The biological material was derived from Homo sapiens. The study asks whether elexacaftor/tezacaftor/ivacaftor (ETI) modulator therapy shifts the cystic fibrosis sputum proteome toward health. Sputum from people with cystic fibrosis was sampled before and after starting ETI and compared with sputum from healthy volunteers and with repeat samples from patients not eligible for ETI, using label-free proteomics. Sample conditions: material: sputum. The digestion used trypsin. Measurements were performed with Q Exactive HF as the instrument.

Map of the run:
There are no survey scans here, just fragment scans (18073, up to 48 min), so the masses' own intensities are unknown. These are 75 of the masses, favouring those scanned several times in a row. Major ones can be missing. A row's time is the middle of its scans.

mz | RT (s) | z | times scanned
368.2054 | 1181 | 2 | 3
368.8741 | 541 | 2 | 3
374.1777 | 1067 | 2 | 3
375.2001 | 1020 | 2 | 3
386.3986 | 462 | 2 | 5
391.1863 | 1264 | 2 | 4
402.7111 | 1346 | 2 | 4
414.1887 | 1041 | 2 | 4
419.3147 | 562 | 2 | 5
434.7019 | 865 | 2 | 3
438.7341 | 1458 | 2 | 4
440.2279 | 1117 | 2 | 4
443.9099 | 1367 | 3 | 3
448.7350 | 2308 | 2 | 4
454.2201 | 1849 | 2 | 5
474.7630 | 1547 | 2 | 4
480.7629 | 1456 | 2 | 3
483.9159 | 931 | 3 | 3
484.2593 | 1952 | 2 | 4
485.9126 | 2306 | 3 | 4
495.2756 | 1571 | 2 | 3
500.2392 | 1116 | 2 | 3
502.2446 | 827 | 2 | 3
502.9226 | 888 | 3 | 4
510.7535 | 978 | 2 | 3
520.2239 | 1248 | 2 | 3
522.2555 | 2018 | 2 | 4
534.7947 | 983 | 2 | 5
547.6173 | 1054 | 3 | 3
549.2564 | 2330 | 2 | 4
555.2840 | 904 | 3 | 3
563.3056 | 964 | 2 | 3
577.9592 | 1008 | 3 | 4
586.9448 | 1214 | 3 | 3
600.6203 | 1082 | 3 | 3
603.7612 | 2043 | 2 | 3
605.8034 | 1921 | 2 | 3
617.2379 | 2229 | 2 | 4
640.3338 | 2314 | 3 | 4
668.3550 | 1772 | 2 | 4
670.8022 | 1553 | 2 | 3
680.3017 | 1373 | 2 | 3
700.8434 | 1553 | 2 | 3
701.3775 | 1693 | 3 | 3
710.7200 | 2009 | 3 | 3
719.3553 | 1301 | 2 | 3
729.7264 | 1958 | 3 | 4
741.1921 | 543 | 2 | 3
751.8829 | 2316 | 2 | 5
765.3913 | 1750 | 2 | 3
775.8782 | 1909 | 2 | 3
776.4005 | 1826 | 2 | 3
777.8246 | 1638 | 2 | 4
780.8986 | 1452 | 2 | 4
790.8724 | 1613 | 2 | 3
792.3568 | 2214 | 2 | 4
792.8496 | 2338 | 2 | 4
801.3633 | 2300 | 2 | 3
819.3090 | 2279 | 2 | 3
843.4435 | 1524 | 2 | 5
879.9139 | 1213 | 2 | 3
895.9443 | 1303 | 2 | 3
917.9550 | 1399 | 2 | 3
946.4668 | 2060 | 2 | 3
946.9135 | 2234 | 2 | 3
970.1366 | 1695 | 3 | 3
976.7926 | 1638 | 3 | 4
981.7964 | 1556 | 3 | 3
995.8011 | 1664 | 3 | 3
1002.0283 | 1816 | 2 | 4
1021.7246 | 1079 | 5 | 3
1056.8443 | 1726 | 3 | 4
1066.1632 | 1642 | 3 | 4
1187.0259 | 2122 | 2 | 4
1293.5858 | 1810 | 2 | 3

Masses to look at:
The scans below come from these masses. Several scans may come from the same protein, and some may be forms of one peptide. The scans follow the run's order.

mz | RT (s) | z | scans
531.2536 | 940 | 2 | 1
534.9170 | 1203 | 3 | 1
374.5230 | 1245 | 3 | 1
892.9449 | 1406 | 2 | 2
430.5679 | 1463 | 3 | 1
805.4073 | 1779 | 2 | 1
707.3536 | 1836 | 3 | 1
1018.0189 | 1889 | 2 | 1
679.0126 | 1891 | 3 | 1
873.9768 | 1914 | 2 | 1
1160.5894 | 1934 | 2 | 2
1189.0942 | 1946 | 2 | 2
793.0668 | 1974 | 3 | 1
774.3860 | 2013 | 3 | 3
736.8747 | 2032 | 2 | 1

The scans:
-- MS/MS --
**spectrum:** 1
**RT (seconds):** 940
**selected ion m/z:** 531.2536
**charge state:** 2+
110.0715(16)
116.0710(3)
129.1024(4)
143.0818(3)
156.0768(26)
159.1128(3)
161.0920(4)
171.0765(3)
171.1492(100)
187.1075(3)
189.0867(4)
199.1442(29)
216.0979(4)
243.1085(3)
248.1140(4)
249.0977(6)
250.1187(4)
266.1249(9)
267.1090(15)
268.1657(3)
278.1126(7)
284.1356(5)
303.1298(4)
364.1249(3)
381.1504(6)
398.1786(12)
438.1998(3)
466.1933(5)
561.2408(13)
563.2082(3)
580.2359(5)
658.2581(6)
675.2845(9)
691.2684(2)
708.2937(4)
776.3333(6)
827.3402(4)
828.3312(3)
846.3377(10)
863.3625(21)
Putative peptide: VVSTNYNQH
Confidence: secure, 99%
Could also be: n/a
Source protein: Neutrophil gelatinase-associated lipocalin (LCN2, P80188)
Labelled peaks: 110.0715 = imm(H), 156.0768 = y1+, 159.1128 = internal VS-CO, 161.0920 = internal ST-CO, 171.0765 = internal ST-H2O, 171.1492 = a2+, 187.1075 = internal VS, 189.0867 = internal ST, 199.1442 = b2+, 216.0979 = internal TN, 243.1085 = internal NQ, 250.1187 = internal NY-CO, 266.1249 = y2-H2O+, 267.1090 = y2-NH3+, 268.1657 = b3-H2O+, 278.1126 = internal NY, 284.1356 = y2+, 303.1298 = internal STN, 381.1504 = y3-NH3+, 398.1786 = y3+, 466.1933 = internal STNY, 561.2408 = y4+, 658.2581 = y5-NH3+, 675.2845 = y5+, 776.3333 = y6+, 846.3377 = y7-NH3+, 863.3625 = y7+

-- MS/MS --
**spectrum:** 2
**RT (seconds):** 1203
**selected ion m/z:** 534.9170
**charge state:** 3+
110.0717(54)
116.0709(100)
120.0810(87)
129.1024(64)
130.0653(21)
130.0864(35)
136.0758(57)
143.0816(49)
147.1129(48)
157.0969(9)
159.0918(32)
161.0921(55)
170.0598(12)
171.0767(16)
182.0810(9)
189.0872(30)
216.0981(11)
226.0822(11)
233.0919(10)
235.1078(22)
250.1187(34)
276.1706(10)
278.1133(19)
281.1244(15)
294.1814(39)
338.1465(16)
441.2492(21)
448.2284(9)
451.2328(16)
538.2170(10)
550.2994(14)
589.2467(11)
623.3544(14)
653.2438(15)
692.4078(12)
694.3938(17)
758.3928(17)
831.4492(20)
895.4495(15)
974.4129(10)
Putative peptide: STNYNQHAM[+15.9949]VFFK
Confidence: secure, 99%
Could also be: n/a
Source protein: Neutrophil gelatinase-associated lipocalin (LCN2, P80188)
Labelled peaks: 110.0717 = imm(H), 120.0810 = imm(F), 129.1024 = y1-H2O+, 130.0864 = y1-NH3+, 136.0758 = imm(Y), 147.1129 = y1+, 161.0921 = a2+, 171.0767 = b2-H2O+, 189.0872 = b2+, 216.0981 = internal TN, 250.1187 = internal NY-CO, 276.1706 = y2-H2O+, 278.1133 = internal NY, 294.1814 = y2+, 441.2492 = y3+, 448.2284 = y7++, 623.3544 = y5-CH4SO+, 694.3938 = y6-CH4SO+, 758.3928 = y6+, 831.4492 = y7-CH4SO+, 895.4495 = y7+

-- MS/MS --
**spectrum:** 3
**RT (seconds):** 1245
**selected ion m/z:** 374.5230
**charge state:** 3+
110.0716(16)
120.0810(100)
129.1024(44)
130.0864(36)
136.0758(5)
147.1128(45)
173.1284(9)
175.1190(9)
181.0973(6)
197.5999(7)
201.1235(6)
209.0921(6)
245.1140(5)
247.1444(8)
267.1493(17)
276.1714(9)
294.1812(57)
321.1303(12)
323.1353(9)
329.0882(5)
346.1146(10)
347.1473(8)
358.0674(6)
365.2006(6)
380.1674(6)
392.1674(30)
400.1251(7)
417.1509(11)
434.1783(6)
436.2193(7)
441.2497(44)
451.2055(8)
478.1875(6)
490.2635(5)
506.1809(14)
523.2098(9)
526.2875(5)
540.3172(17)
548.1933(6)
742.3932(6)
Compared with scan 2, this peptide measures about 481.18 Da lighter. Shared peaks include that scan's y1+, y2+ and y3+.
Putative peptide: NQHAMVFFK
Confidence: secure, 99%
Could also be: n/a
Source protein: Neutrophil gelatinase-associated lipocalin (LCN2, P80188)
Labelled peaks: 110.0716 = imm(H), 120.0810 = imm(F), 129.1024 = y1-H2O+, 130.0864 = y1-NH3+, 147.1128 = y1+, 247.1444 = internal VF, 276.1714 = y2-H2O+, 294.1812 = y2+, 380.1674 = b3+, 434.1783 = b4-NH3+, 441.2497 = y3+, 451.2055 = b4+, 540.3172 = y4+, 742.3932 = y6+

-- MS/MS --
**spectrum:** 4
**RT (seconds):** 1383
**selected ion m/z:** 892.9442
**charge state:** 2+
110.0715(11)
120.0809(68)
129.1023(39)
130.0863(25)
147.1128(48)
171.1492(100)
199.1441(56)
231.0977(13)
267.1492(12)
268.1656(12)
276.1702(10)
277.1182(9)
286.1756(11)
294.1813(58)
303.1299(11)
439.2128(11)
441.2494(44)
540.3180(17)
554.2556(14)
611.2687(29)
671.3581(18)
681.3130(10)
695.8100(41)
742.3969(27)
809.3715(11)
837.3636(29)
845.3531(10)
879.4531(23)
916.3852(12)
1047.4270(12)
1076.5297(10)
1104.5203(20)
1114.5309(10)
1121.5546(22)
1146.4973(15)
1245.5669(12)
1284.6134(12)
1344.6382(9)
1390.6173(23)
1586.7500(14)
Against scan 3, this peptide measures about 663.33 Da heavier. The peaks in common include that scan's y1+, y2+, y3+, y4+ and y6+. Shifted by that mass: scan 3's b4+ to 1114.5309 (b10+ here).
Putative peptide: VVSTNYNQHAMVFFK
Confidence: secure, 99%
Could also be: n/a
Source protein: Neutrophil gelatinase-associated lipocalin (LCN2, P80188)
Labelled peaks: 110.0715 = imm(H), 120.0809 = imm(F), 129.1023 = y1-H2O+, 130.0863 = y1-NH3+, 147.1128 = y1+, 171.1492 = a2+, 199.1441 = b2+, 268.1656 = b3-H2O+, 276.1702 = y2-H2O+, 286.1756 = b3+, 294.1813 = y2+, 303.1299 = internal STN, 439.2128 = internal HAMV, 441.2494 = y3+, 540.3180 = y4+, 671.3581 = y5+, 742.3969 = y6+, 879.4531 = y7+, 1104.5203 = y9-NH3+, 1114.5309 = b10+, 1121.5546 = y9+, 1245.5669 = b11+, 1284.6134 = y10+, 1344.6382 = b12+, 1586.7500 = y13+

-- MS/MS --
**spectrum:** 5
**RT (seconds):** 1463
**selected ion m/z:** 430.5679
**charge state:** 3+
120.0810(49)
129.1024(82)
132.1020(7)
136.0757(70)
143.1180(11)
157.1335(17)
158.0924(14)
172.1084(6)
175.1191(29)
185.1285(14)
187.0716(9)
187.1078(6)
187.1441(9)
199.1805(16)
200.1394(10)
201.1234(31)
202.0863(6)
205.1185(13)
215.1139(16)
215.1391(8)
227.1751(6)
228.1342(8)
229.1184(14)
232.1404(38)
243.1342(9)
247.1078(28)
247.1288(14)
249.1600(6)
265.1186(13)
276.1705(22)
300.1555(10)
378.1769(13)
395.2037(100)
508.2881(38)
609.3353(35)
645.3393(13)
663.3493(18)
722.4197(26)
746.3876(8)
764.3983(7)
Putative peptide: EYFKITLYGR
Confidence: secure, 99%
Could also be: n/a
Source protein: Neutrophil gelatinase-associated lipocalin (LCN2, P80188)
Labelled peaks: 120.0810 = imm(F), 136.0757 = imm(Y), 158.0924 = y1-NH3+, 175.1191 = y1+, 187.1441 = internal IT-CO, 215.1139 = y2-NH3+, 215.1391 = internal IT, 232.1404 = y2+, 265.1186 = a2+, 276.1705 = internal FK, 378.1769 = y3-NH3+, 395.2037 = y3+, 508.2881 = y4+, 609.3353 = y5+, 663.3493 = b5-H2O+, 722.4197 = y6+, 764.3983 = b6-H2O+

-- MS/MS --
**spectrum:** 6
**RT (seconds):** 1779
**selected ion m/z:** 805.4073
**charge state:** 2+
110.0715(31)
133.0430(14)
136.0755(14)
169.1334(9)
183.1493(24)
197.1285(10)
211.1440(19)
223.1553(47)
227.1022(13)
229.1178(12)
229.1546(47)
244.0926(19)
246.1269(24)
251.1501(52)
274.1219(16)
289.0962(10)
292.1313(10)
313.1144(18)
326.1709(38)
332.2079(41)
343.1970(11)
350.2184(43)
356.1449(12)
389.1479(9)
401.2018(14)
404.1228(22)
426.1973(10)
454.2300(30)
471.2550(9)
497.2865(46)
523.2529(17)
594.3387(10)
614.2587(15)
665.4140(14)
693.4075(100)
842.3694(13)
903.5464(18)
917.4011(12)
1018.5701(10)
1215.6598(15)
Putative peptide: HIVFPVPIDQC[+57.0215]IDG
Confidence: secure, 99%
Could also be: n/a
Source protein: Neutrophil gelatinase-associated lipocalin (LCN2, P80188)
Labelled peaks: 110.0715 = imm(H), 133.0430 = imm(C(cam)), 169.1334 = internal PV-CO, 183.1493 = internal PI-CO, 197.1285 = internal PV, 211.1440 = internal PI, 223.1553 = a2+, 229.1178 = internal ID, 244.0926 = internal DQ, 246.1269 = internal C[+57.0215]I-CO, 251.1501 = b2+, 274.1219 = internal C[+57.0215]I, 289.0962 = internal QC[+57.0215], 326.1709 = internal PID, 332.2079 = b3-H2O+, 350.2184 = b3+, 389.1479 = internal C[+57.0215]ID, 404.1228 = internal DQC[+57.0215], 454.2300 = internal PIDQ, 497.2865 = b4+, 594.3387 = b5+, 614.2587 = internal PIDQC[+57.0215], 665.4140 = a6+, 693.4075 = b6+, 903.5464 = b8+, 917.4011 = y8+, 1018.5701 = b9+

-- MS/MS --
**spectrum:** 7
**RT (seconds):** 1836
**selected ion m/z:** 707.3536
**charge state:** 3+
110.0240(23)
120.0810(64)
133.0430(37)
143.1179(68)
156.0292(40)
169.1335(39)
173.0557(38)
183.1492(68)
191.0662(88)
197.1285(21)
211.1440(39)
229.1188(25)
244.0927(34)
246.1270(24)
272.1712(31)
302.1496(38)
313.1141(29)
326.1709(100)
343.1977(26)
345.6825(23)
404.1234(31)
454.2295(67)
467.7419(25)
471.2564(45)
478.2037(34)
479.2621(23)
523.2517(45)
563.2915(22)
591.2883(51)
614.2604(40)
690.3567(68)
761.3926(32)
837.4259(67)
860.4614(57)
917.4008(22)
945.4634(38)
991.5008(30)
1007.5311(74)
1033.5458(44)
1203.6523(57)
Compared with scan 6, this peptide measures about 510.24 Da heavier. Shared peaks include scan 6's y8+. Shifted by that mass: scan 6's b2+ to 761.3926 (b7+ here), b3+ to 860.4614 (b8+ here), b4+ to 1007.5311 (b9+ here), b6+ to 1203.6523 (b11+ here).
Putative peptide: GLPENHIVFPVPIDQC[+57.0215]IDG
Confidence: probable, 90%
Could also be: n/a
Source protein: Neutrophil gelatinase-associated lipocalin (LCN2, P80188)
Labelled peaks: 120.0810 = imm(F), 133.0430 = imm(C(cam)), 143.1179 = a2+, 173.0557 = y2-H2O+, 191.0662 = y2+, 326.1709 = internal PID, 404.1234 = internal DQC[+57.0215], 454.2295 = internal LPEN, 478.2037 = internal PENH, 591.2883 = internal PENHI, 614.2604 = internal PIDQC[+57.0215], 690.3567 = internal PENHIV, 761.3926 = b7+, 860.4614 = b8+, 917.4008 = y8+, 1007.5311 = b9+, 1203.6523 = b11+

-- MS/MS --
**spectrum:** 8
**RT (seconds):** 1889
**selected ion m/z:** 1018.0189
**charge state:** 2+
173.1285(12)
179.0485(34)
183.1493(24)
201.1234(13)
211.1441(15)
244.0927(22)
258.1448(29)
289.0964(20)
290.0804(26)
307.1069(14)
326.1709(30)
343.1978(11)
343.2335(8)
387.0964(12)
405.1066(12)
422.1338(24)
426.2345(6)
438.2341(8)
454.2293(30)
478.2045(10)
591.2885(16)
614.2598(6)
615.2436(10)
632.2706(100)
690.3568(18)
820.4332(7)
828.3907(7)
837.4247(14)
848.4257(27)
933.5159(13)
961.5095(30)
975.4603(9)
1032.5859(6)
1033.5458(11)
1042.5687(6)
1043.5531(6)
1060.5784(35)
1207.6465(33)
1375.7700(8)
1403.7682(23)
Putative peptide: SLGLPENHIVFPVPIDQC[+57.0215]
Confidence: secure, 99%
Could also be: n/a
Source protein: Neutrophil gelatinase-associated lipocalin (LCN2, P80188)
Labelled peaks: 173.1285 = a2+, 179.0485 = y1+, 183.1493 = internal LP-CO, 201.1234 = b2+, 211.1441 = internal LP, 244.0927 = internal EN, 258.1448 = b3+, 289.0964 = y2-H2O+, 290.0804 = y2-NH3+, 307.1069 = y2+, 326.1709 = internal PID, 405.1066 = y3-NH3+, 422.1338 = y3+, 454.2293 = internal LPEN, 478.2045 = internal PENH, 591.2885 = internal PENHI, 614.2598 = y5-H2O+, 615.2436 = y5-NH3+, 632.2706 = y5+, 690.3568 = internal PENHIV, 820.4332 = a8+, 828.3907 = y7+, 848.4257 = b8+, 933.5159 = a9+, 961.5095 = b9+, 975.4603 = y8+, 1032.5859 = a10+, 1042.5687 = b10-H2O+, 1043.5531 = b10-NH3+, 1060.5784 = b10+, 1207.6465 = b11+, 1375.7700 = a13+, 1403.7682 = b13+

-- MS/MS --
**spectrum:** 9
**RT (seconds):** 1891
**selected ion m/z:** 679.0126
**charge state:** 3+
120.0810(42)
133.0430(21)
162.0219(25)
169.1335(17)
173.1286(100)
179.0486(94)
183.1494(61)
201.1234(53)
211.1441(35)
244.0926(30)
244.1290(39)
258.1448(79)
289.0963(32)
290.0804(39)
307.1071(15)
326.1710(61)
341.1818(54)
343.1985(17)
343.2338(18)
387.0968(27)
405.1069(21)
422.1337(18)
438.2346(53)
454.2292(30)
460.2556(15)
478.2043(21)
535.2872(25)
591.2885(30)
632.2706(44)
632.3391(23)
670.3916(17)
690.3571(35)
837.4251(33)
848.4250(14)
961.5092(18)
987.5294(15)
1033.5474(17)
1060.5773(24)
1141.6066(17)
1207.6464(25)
Same neutral mass as scan 8, in a different charge state and at about the same time. Recurring here: scan 8's b8+, b9+, b10+, b11+, y1+, y2+, y3+ and y5+.
Putative peptide: SLGLPENHIVFPVPIDQC[+57.0215]
Confidence: secure, 99%
Could also be: n/a
Source protein: Neutrophil gelatinase-associated lipocalin (LCN2, P80188)
Labelled peaks: 120.0810 = imm(F), 133.0430 = imm(C(cam)), 173.1286 = a2+, 179.0486 = y1+, 183.1494 = internal LP-CO, 201.1234 = b2+, 211.1441 = internal LP, 244.0926 = internal EN, 258.1448 = b3+, 289.0963 = y2-H2O+, 290.0804 = y2-NH3+, 307.1071 = y2+, 326.1710 = internal PID, 405.1069 = y3-NH3+, 422.1337 = y3+, 454.2292 = internal LPEN, 478.2043 = internal PENH, 591.2885 = internal PENHI, 632.2706 = y5+, 690.3571 = internal PENHIV, 848.4250 = b8+, 961.5092 = b9+, 1060.5773 = b10+, 1207.6464 = b11+

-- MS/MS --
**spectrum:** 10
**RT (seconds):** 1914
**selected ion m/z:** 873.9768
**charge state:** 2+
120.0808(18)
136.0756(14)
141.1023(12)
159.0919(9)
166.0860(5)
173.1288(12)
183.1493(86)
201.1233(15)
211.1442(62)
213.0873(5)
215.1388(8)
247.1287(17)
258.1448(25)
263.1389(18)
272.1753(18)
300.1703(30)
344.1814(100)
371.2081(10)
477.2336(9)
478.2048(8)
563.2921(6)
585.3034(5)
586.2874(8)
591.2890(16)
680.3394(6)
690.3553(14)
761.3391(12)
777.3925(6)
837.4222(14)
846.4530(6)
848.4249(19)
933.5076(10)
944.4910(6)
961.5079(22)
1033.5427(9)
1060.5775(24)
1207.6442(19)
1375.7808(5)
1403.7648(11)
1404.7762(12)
Compared with scan 9, this peptide measures about 288.08 Da lighter. Shared peaks include scan 9's b2+, b3+, b8+, b9+, b10+ and b11+.
Putative peptide: SLGLPENHIVFPVPID
Confidence: secure, 99%
Could also be: n/a
Source protein: Neutrophil gelatinase-associated lipocalin (LCN2, P80188)
Labelled peaks: 120.0808 = imm(F), 173.1288 = a2+, 183.1493 = internal LP-CO, 201.1233 = b2+, 211.1442 = internal LP, 247.1287 = y2+, 258.1448 = b3+, 344.1814 = y3+, 478.2048 = internal PENH, 591.2890 = internal PENHI, 690.3553 = internal PENHIV, 848.4249 = b8+, 944.4910 = b9-NH3+, 961.5079 = b9+, 1060.5775 = b10+, 1207.6442 = b11+, 1375.7808 = a13+, 1403.7648 = b13+, 1404.7762 = b13+ isotope

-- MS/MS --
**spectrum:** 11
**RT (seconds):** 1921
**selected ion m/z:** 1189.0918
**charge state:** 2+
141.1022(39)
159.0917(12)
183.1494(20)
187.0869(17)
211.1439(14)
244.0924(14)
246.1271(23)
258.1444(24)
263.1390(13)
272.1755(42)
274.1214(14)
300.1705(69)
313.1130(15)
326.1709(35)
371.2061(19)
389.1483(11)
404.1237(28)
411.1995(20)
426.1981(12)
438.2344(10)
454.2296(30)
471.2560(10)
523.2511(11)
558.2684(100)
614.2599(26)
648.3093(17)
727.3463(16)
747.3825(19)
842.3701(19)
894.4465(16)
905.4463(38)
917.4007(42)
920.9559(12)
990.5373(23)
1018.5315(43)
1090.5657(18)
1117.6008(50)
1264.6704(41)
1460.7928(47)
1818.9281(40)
Putative peptide: [+57.0215]-SLGLPENHIVFPVPIDQC[+57.0215]IDG
Confidence: outside chance, 20%
Could also be: SLGLPENH[+57.0215]IVFPVPIDQC[+57.0215]IDG [outside chance, 15%]
Same sequence; the site is what is uncertain.
Source protein: Neutrophil gelatinase-associated lipocalin (LCN2, P80188), if the peptide is right
Labelled peaks, taking the likeliest candidate: 258.1444 = b2+, 326.1709 = internal PID, 389.1483 = internal C[+57.0215]ID, 404.1237 = internal DQC[+57.0215], 454.2296 = internal LPEN, 614.2599 = internal PIDQC[+57.0215], 727.3463 = internal PIDQC[+57.0215]I, 905.4463 = b8+, 917.4007 = y8+, 990.5373 = a9+, 1018.5315 = b9+, 1117.6008 = b10+, 1264.6704 = b11+, 1460.7928 = b13+

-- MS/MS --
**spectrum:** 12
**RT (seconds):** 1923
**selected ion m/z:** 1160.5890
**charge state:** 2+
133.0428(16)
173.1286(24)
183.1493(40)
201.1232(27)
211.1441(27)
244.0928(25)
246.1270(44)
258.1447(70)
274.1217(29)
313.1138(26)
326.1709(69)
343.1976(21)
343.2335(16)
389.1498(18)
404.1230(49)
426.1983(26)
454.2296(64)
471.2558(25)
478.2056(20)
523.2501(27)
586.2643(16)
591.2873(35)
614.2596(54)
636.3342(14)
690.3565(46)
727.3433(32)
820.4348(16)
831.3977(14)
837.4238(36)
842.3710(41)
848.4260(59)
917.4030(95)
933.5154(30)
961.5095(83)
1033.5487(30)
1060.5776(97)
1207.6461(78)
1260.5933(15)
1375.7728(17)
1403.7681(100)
Relative to scan 7, this peptide measures about 200.12 Da heavier. Recurring here: that scan's y8+. Shifted by that mass: that scan's b7+ to 961.5095 (b9+ here), b8+ to 1060.5776 (b10+ here), b9+ to 1207.6461 (b11+ here), b11+ to 1403.7681 (b13+ here).
Putative peptide: SLGLPENHIVFPVPIDQC[+57.0215]IDG
Confidence: probable, 90%
Could also be: n/a
Source protein: Neutrophil gelatinase-associated lipocalin (LCN2, P80188)
Labelled peaks: 133.0428 = imm(C(cam)), 173.1286 = a2+, 183.1493 = internal LP-CO, 201.1232 = b2+, 211.1441 = internal LP, 244.0928 = internal EN, 246.1270 = internal C[+57.0215]I-CO, 258.1447 = b3+, 274.1217 = internal C[+57.0215]I, 326.1709 = internal PID, 389.1498 = internal C[+57.0215]ID, 404.1230 = internal DQC[+57.0215], 454.2296 = internal LPEN, 478.2056 = internal PENH, 591.2873 = internal PENHI, 614.2596 = internal PIDQC[+57.0215], 690.3565 = internal PENHIV, 727.3433 = internal PIDQC[+57.0215]I, 820.4348 = a8+, 831.3977 = b8-NH3+, 848.4260 = b8+, 917.4030 = y8+, 933.5154 = a9+, 961.5095 = b9+, 1060.5776 = b10+, 1207.6461 = b11+, 1260.5933 = y11+, 1375.7728 = a13+, 1403.7681 = b13+

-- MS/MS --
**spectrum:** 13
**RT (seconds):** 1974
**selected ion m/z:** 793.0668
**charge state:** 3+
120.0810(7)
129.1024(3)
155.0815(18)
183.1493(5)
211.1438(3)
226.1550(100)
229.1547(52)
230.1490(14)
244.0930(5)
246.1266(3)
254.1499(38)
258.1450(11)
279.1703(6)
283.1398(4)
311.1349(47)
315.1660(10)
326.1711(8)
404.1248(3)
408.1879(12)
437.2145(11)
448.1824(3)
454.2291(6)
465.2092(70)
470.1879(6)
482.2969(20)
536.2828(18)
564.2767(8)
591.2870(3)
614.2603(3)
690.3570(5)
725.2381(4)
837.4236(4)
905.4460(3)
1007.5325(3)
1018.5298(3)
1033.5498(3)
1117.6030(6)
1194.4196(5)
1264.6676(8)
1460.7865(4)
Putative peptide: [+57.0215]-SLGLPENHIVFPVPIDQC[+57.0215]IDG
Confidence: outside chance, 35%
Could also be: n/a
Source protein: Neutrophil gelatinase-associated lipocalin (LCN2, P80188), if the peptide is right
Labelled peaks: 120.0810 = imm(F), 230.1490 = a2+, 258.1450 = b2+, 315.1660 = b3+, 905.4460 = b8+, 1018.5298 = b9+, 1117.6030 = b10+, 1264.6676 = b11+, 1460.7865 = b13+

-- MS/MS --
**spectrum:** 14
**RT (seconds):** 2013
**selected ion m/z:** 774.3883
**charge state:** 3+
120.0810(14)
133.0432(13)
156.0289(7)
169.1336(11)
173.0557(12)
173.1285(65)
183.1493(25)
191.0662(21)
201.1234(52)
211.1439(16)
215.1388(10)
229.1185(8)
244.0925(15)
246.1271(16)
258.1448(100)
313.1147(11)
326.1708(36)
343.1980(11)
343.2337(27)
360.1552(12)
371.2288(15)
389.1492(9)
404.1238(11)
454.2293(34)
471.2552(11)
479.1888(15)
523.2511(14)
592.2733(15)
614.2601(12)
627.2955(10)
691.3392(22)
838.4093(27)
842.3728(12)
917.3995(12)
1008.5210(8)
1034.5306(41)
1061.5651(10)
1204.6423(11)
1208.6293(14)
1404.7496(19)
Relative to scan 12, this peptide measures about 0.98 Da heavier. Recurring here: that scan's b2+, b3+ and y8+. Shifted by that mass: scan 12's b10+ to 1061.5651, b11+ to 1208.6293, b13+ to 1404.7496.
Putative peptide: SLGLPEN[+0.9840]HIVFPVPIDQC[+57.0215]IDG
Confidence: favoured, 80%
Could also be: n/a
Source protein: Neutrophil gelatinase-associated lipocalin (LCN2, P80188), if the peptide is right
Labelled peaks: 120.0810 = imm(F), 133.0432 = imm(C(cam)), 173.0557 = y2-H2O+, 173.1285 = a2+, 183.1493 = internal LP-CO, 191.0662 = y2+, 201.1234 = b2+, 211.1439 = internal LP, 229.1185 = internal ID, 244.0925 = internal DQ, 258.1448 = b3+, 326.1708 = internal PID, 343.2337 = a4+, 371.2288 = b4+, 389.1492 = internal C[+57.0215]ID, 404.1238 = internal DQC[+57.0215], 454.2293 = internal PIDQ, 479.1888 = internal PEN[+0.9840]H, 592.2733 = internal PEN[+0.9840]HI, 614.2601 = internal PIDQC[+57.0215], 691.3392 = internal PEN[+0.9840]HIV, 917.3995 = y8+, 1061.5651 = b10+, 1208.6293 = b11+, 1404.7496 = b13+

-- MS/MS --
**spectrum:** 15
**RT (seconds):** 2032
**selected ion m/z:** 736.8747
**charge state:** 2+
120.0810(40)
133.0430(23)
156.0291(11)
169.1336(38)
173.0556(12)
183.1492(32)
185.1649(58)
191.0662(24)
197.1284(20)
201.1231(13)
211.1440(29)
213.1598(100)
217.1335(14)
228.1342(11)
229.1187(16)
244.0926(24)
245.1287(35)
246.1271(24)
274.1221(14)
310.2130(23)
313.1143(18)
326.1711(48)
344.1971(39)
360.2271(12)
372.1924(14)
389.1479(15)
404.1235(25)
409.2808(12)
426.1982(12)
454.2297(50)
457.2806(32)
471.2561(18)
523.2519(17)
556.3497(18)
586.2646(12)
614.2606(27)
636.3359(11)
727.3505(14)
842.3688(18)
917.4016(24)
Relative to scan 6, the neutral mass is about 137.07 Da lighter. The peaks in common include scan 6's y8+. Moved by the same mass: scan 6's b3+ to 213.1598 (b2+ here), b4+ to 360.2271 (b3+ here), b5+ to 457.2806 (b4+ here), b6+ to 556.3497 (b5+ here).
Putative peptide: IVFPVPIDQC[+57.0215]IDG
Confidence: favoured, 80%
Could also be: n/a
Source protein: Neutrophil gelatinase-associated lipocalin (LCN2, P80188), if the peptide is right
Labelled peaks: 120.0810 = imm(F), 133.0430 = imm(C(cam)), 173.0556 = y2-H2O+, 185.1649 = a2+, 191.0662 = y2+, 213.1598 = b2+, 310.2130 = internal VPI, 326.1711 = internal PID, 344.1971 = internal VFP, 360.2271 = b3+, 389.1479 = internal C[+57.0215]ID, 404.1235 = internal DQC[+57.0215], 454.2297 = internal PIDQ, 457.2806 = b4+, 556.3497 = b5+, 614.2606 = internal PIDQC[+57.0215], 917.4016 = y8+

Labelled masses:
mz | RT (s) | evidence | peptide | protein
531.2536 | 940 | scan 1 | VVSTNYNQH | LCN2
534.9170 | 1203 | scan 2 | STNYNQHAM[+15.9949]VFFK | LCN2
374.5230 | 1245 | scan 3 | NQHAMVFFK | LCN2
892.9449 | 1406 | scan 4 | VVSTNYNQHAMVFFK | LCN2
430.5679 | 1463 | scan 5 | EYFKITLYGR | LCN2
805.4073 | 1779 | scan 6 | HIVFPVPIDQC[+57.0215]IDG | LCN2
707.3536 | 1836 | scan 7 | GLPENHIVFPVPIDQC[+57.0215]IDG | LCN2
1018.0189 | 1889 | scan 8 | SLGLPENHIVFPVPIDQC[+57.0215] | LCN2
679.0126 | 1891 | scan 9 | SLGLPENHIVFPVPIDQC[+57.0215] | LCN2
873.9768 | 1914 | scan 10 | SLGLPENHIVFPVPID | LCN2
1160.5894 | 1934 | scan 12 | SLGLPENHIVFPVPIDQC[+57.0215]IDG | LCN2
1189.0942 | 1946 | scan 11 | [+57.0215]-SLGLPENHIVFPVPIDQC[+57.0215]IDG (only a guess) | LCN2, if the peptide is right
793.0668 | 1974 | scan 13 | [+57.0215]-SLGLPENHIVFPVPIDQC[+57.0215]IDG (only a guess) | LCN2, if the peptide is right
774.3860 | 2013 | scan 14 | SLGLPEN[+0.9840]HIVFPVPIDQC[+57.0215]IDG (uncertain) | LCN2, if the peptide is right
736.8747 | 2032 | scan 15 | IVFPVPIDQC[+57.0215]IDG (uncertain) | LCN2, if the peptide is right

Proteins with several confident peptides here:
- Scans 1, 2, 3, 4, 5, 6, 7, 8, 9, 10 and 12: 10 peptides of Neutrophil gelatinase-associated lipocalin (LCN2, P80188). These scans cover residues 130-144, 151-160 and 178-198 of its 198 residues. Scans 11, 13, 14 and 15 may belong here too.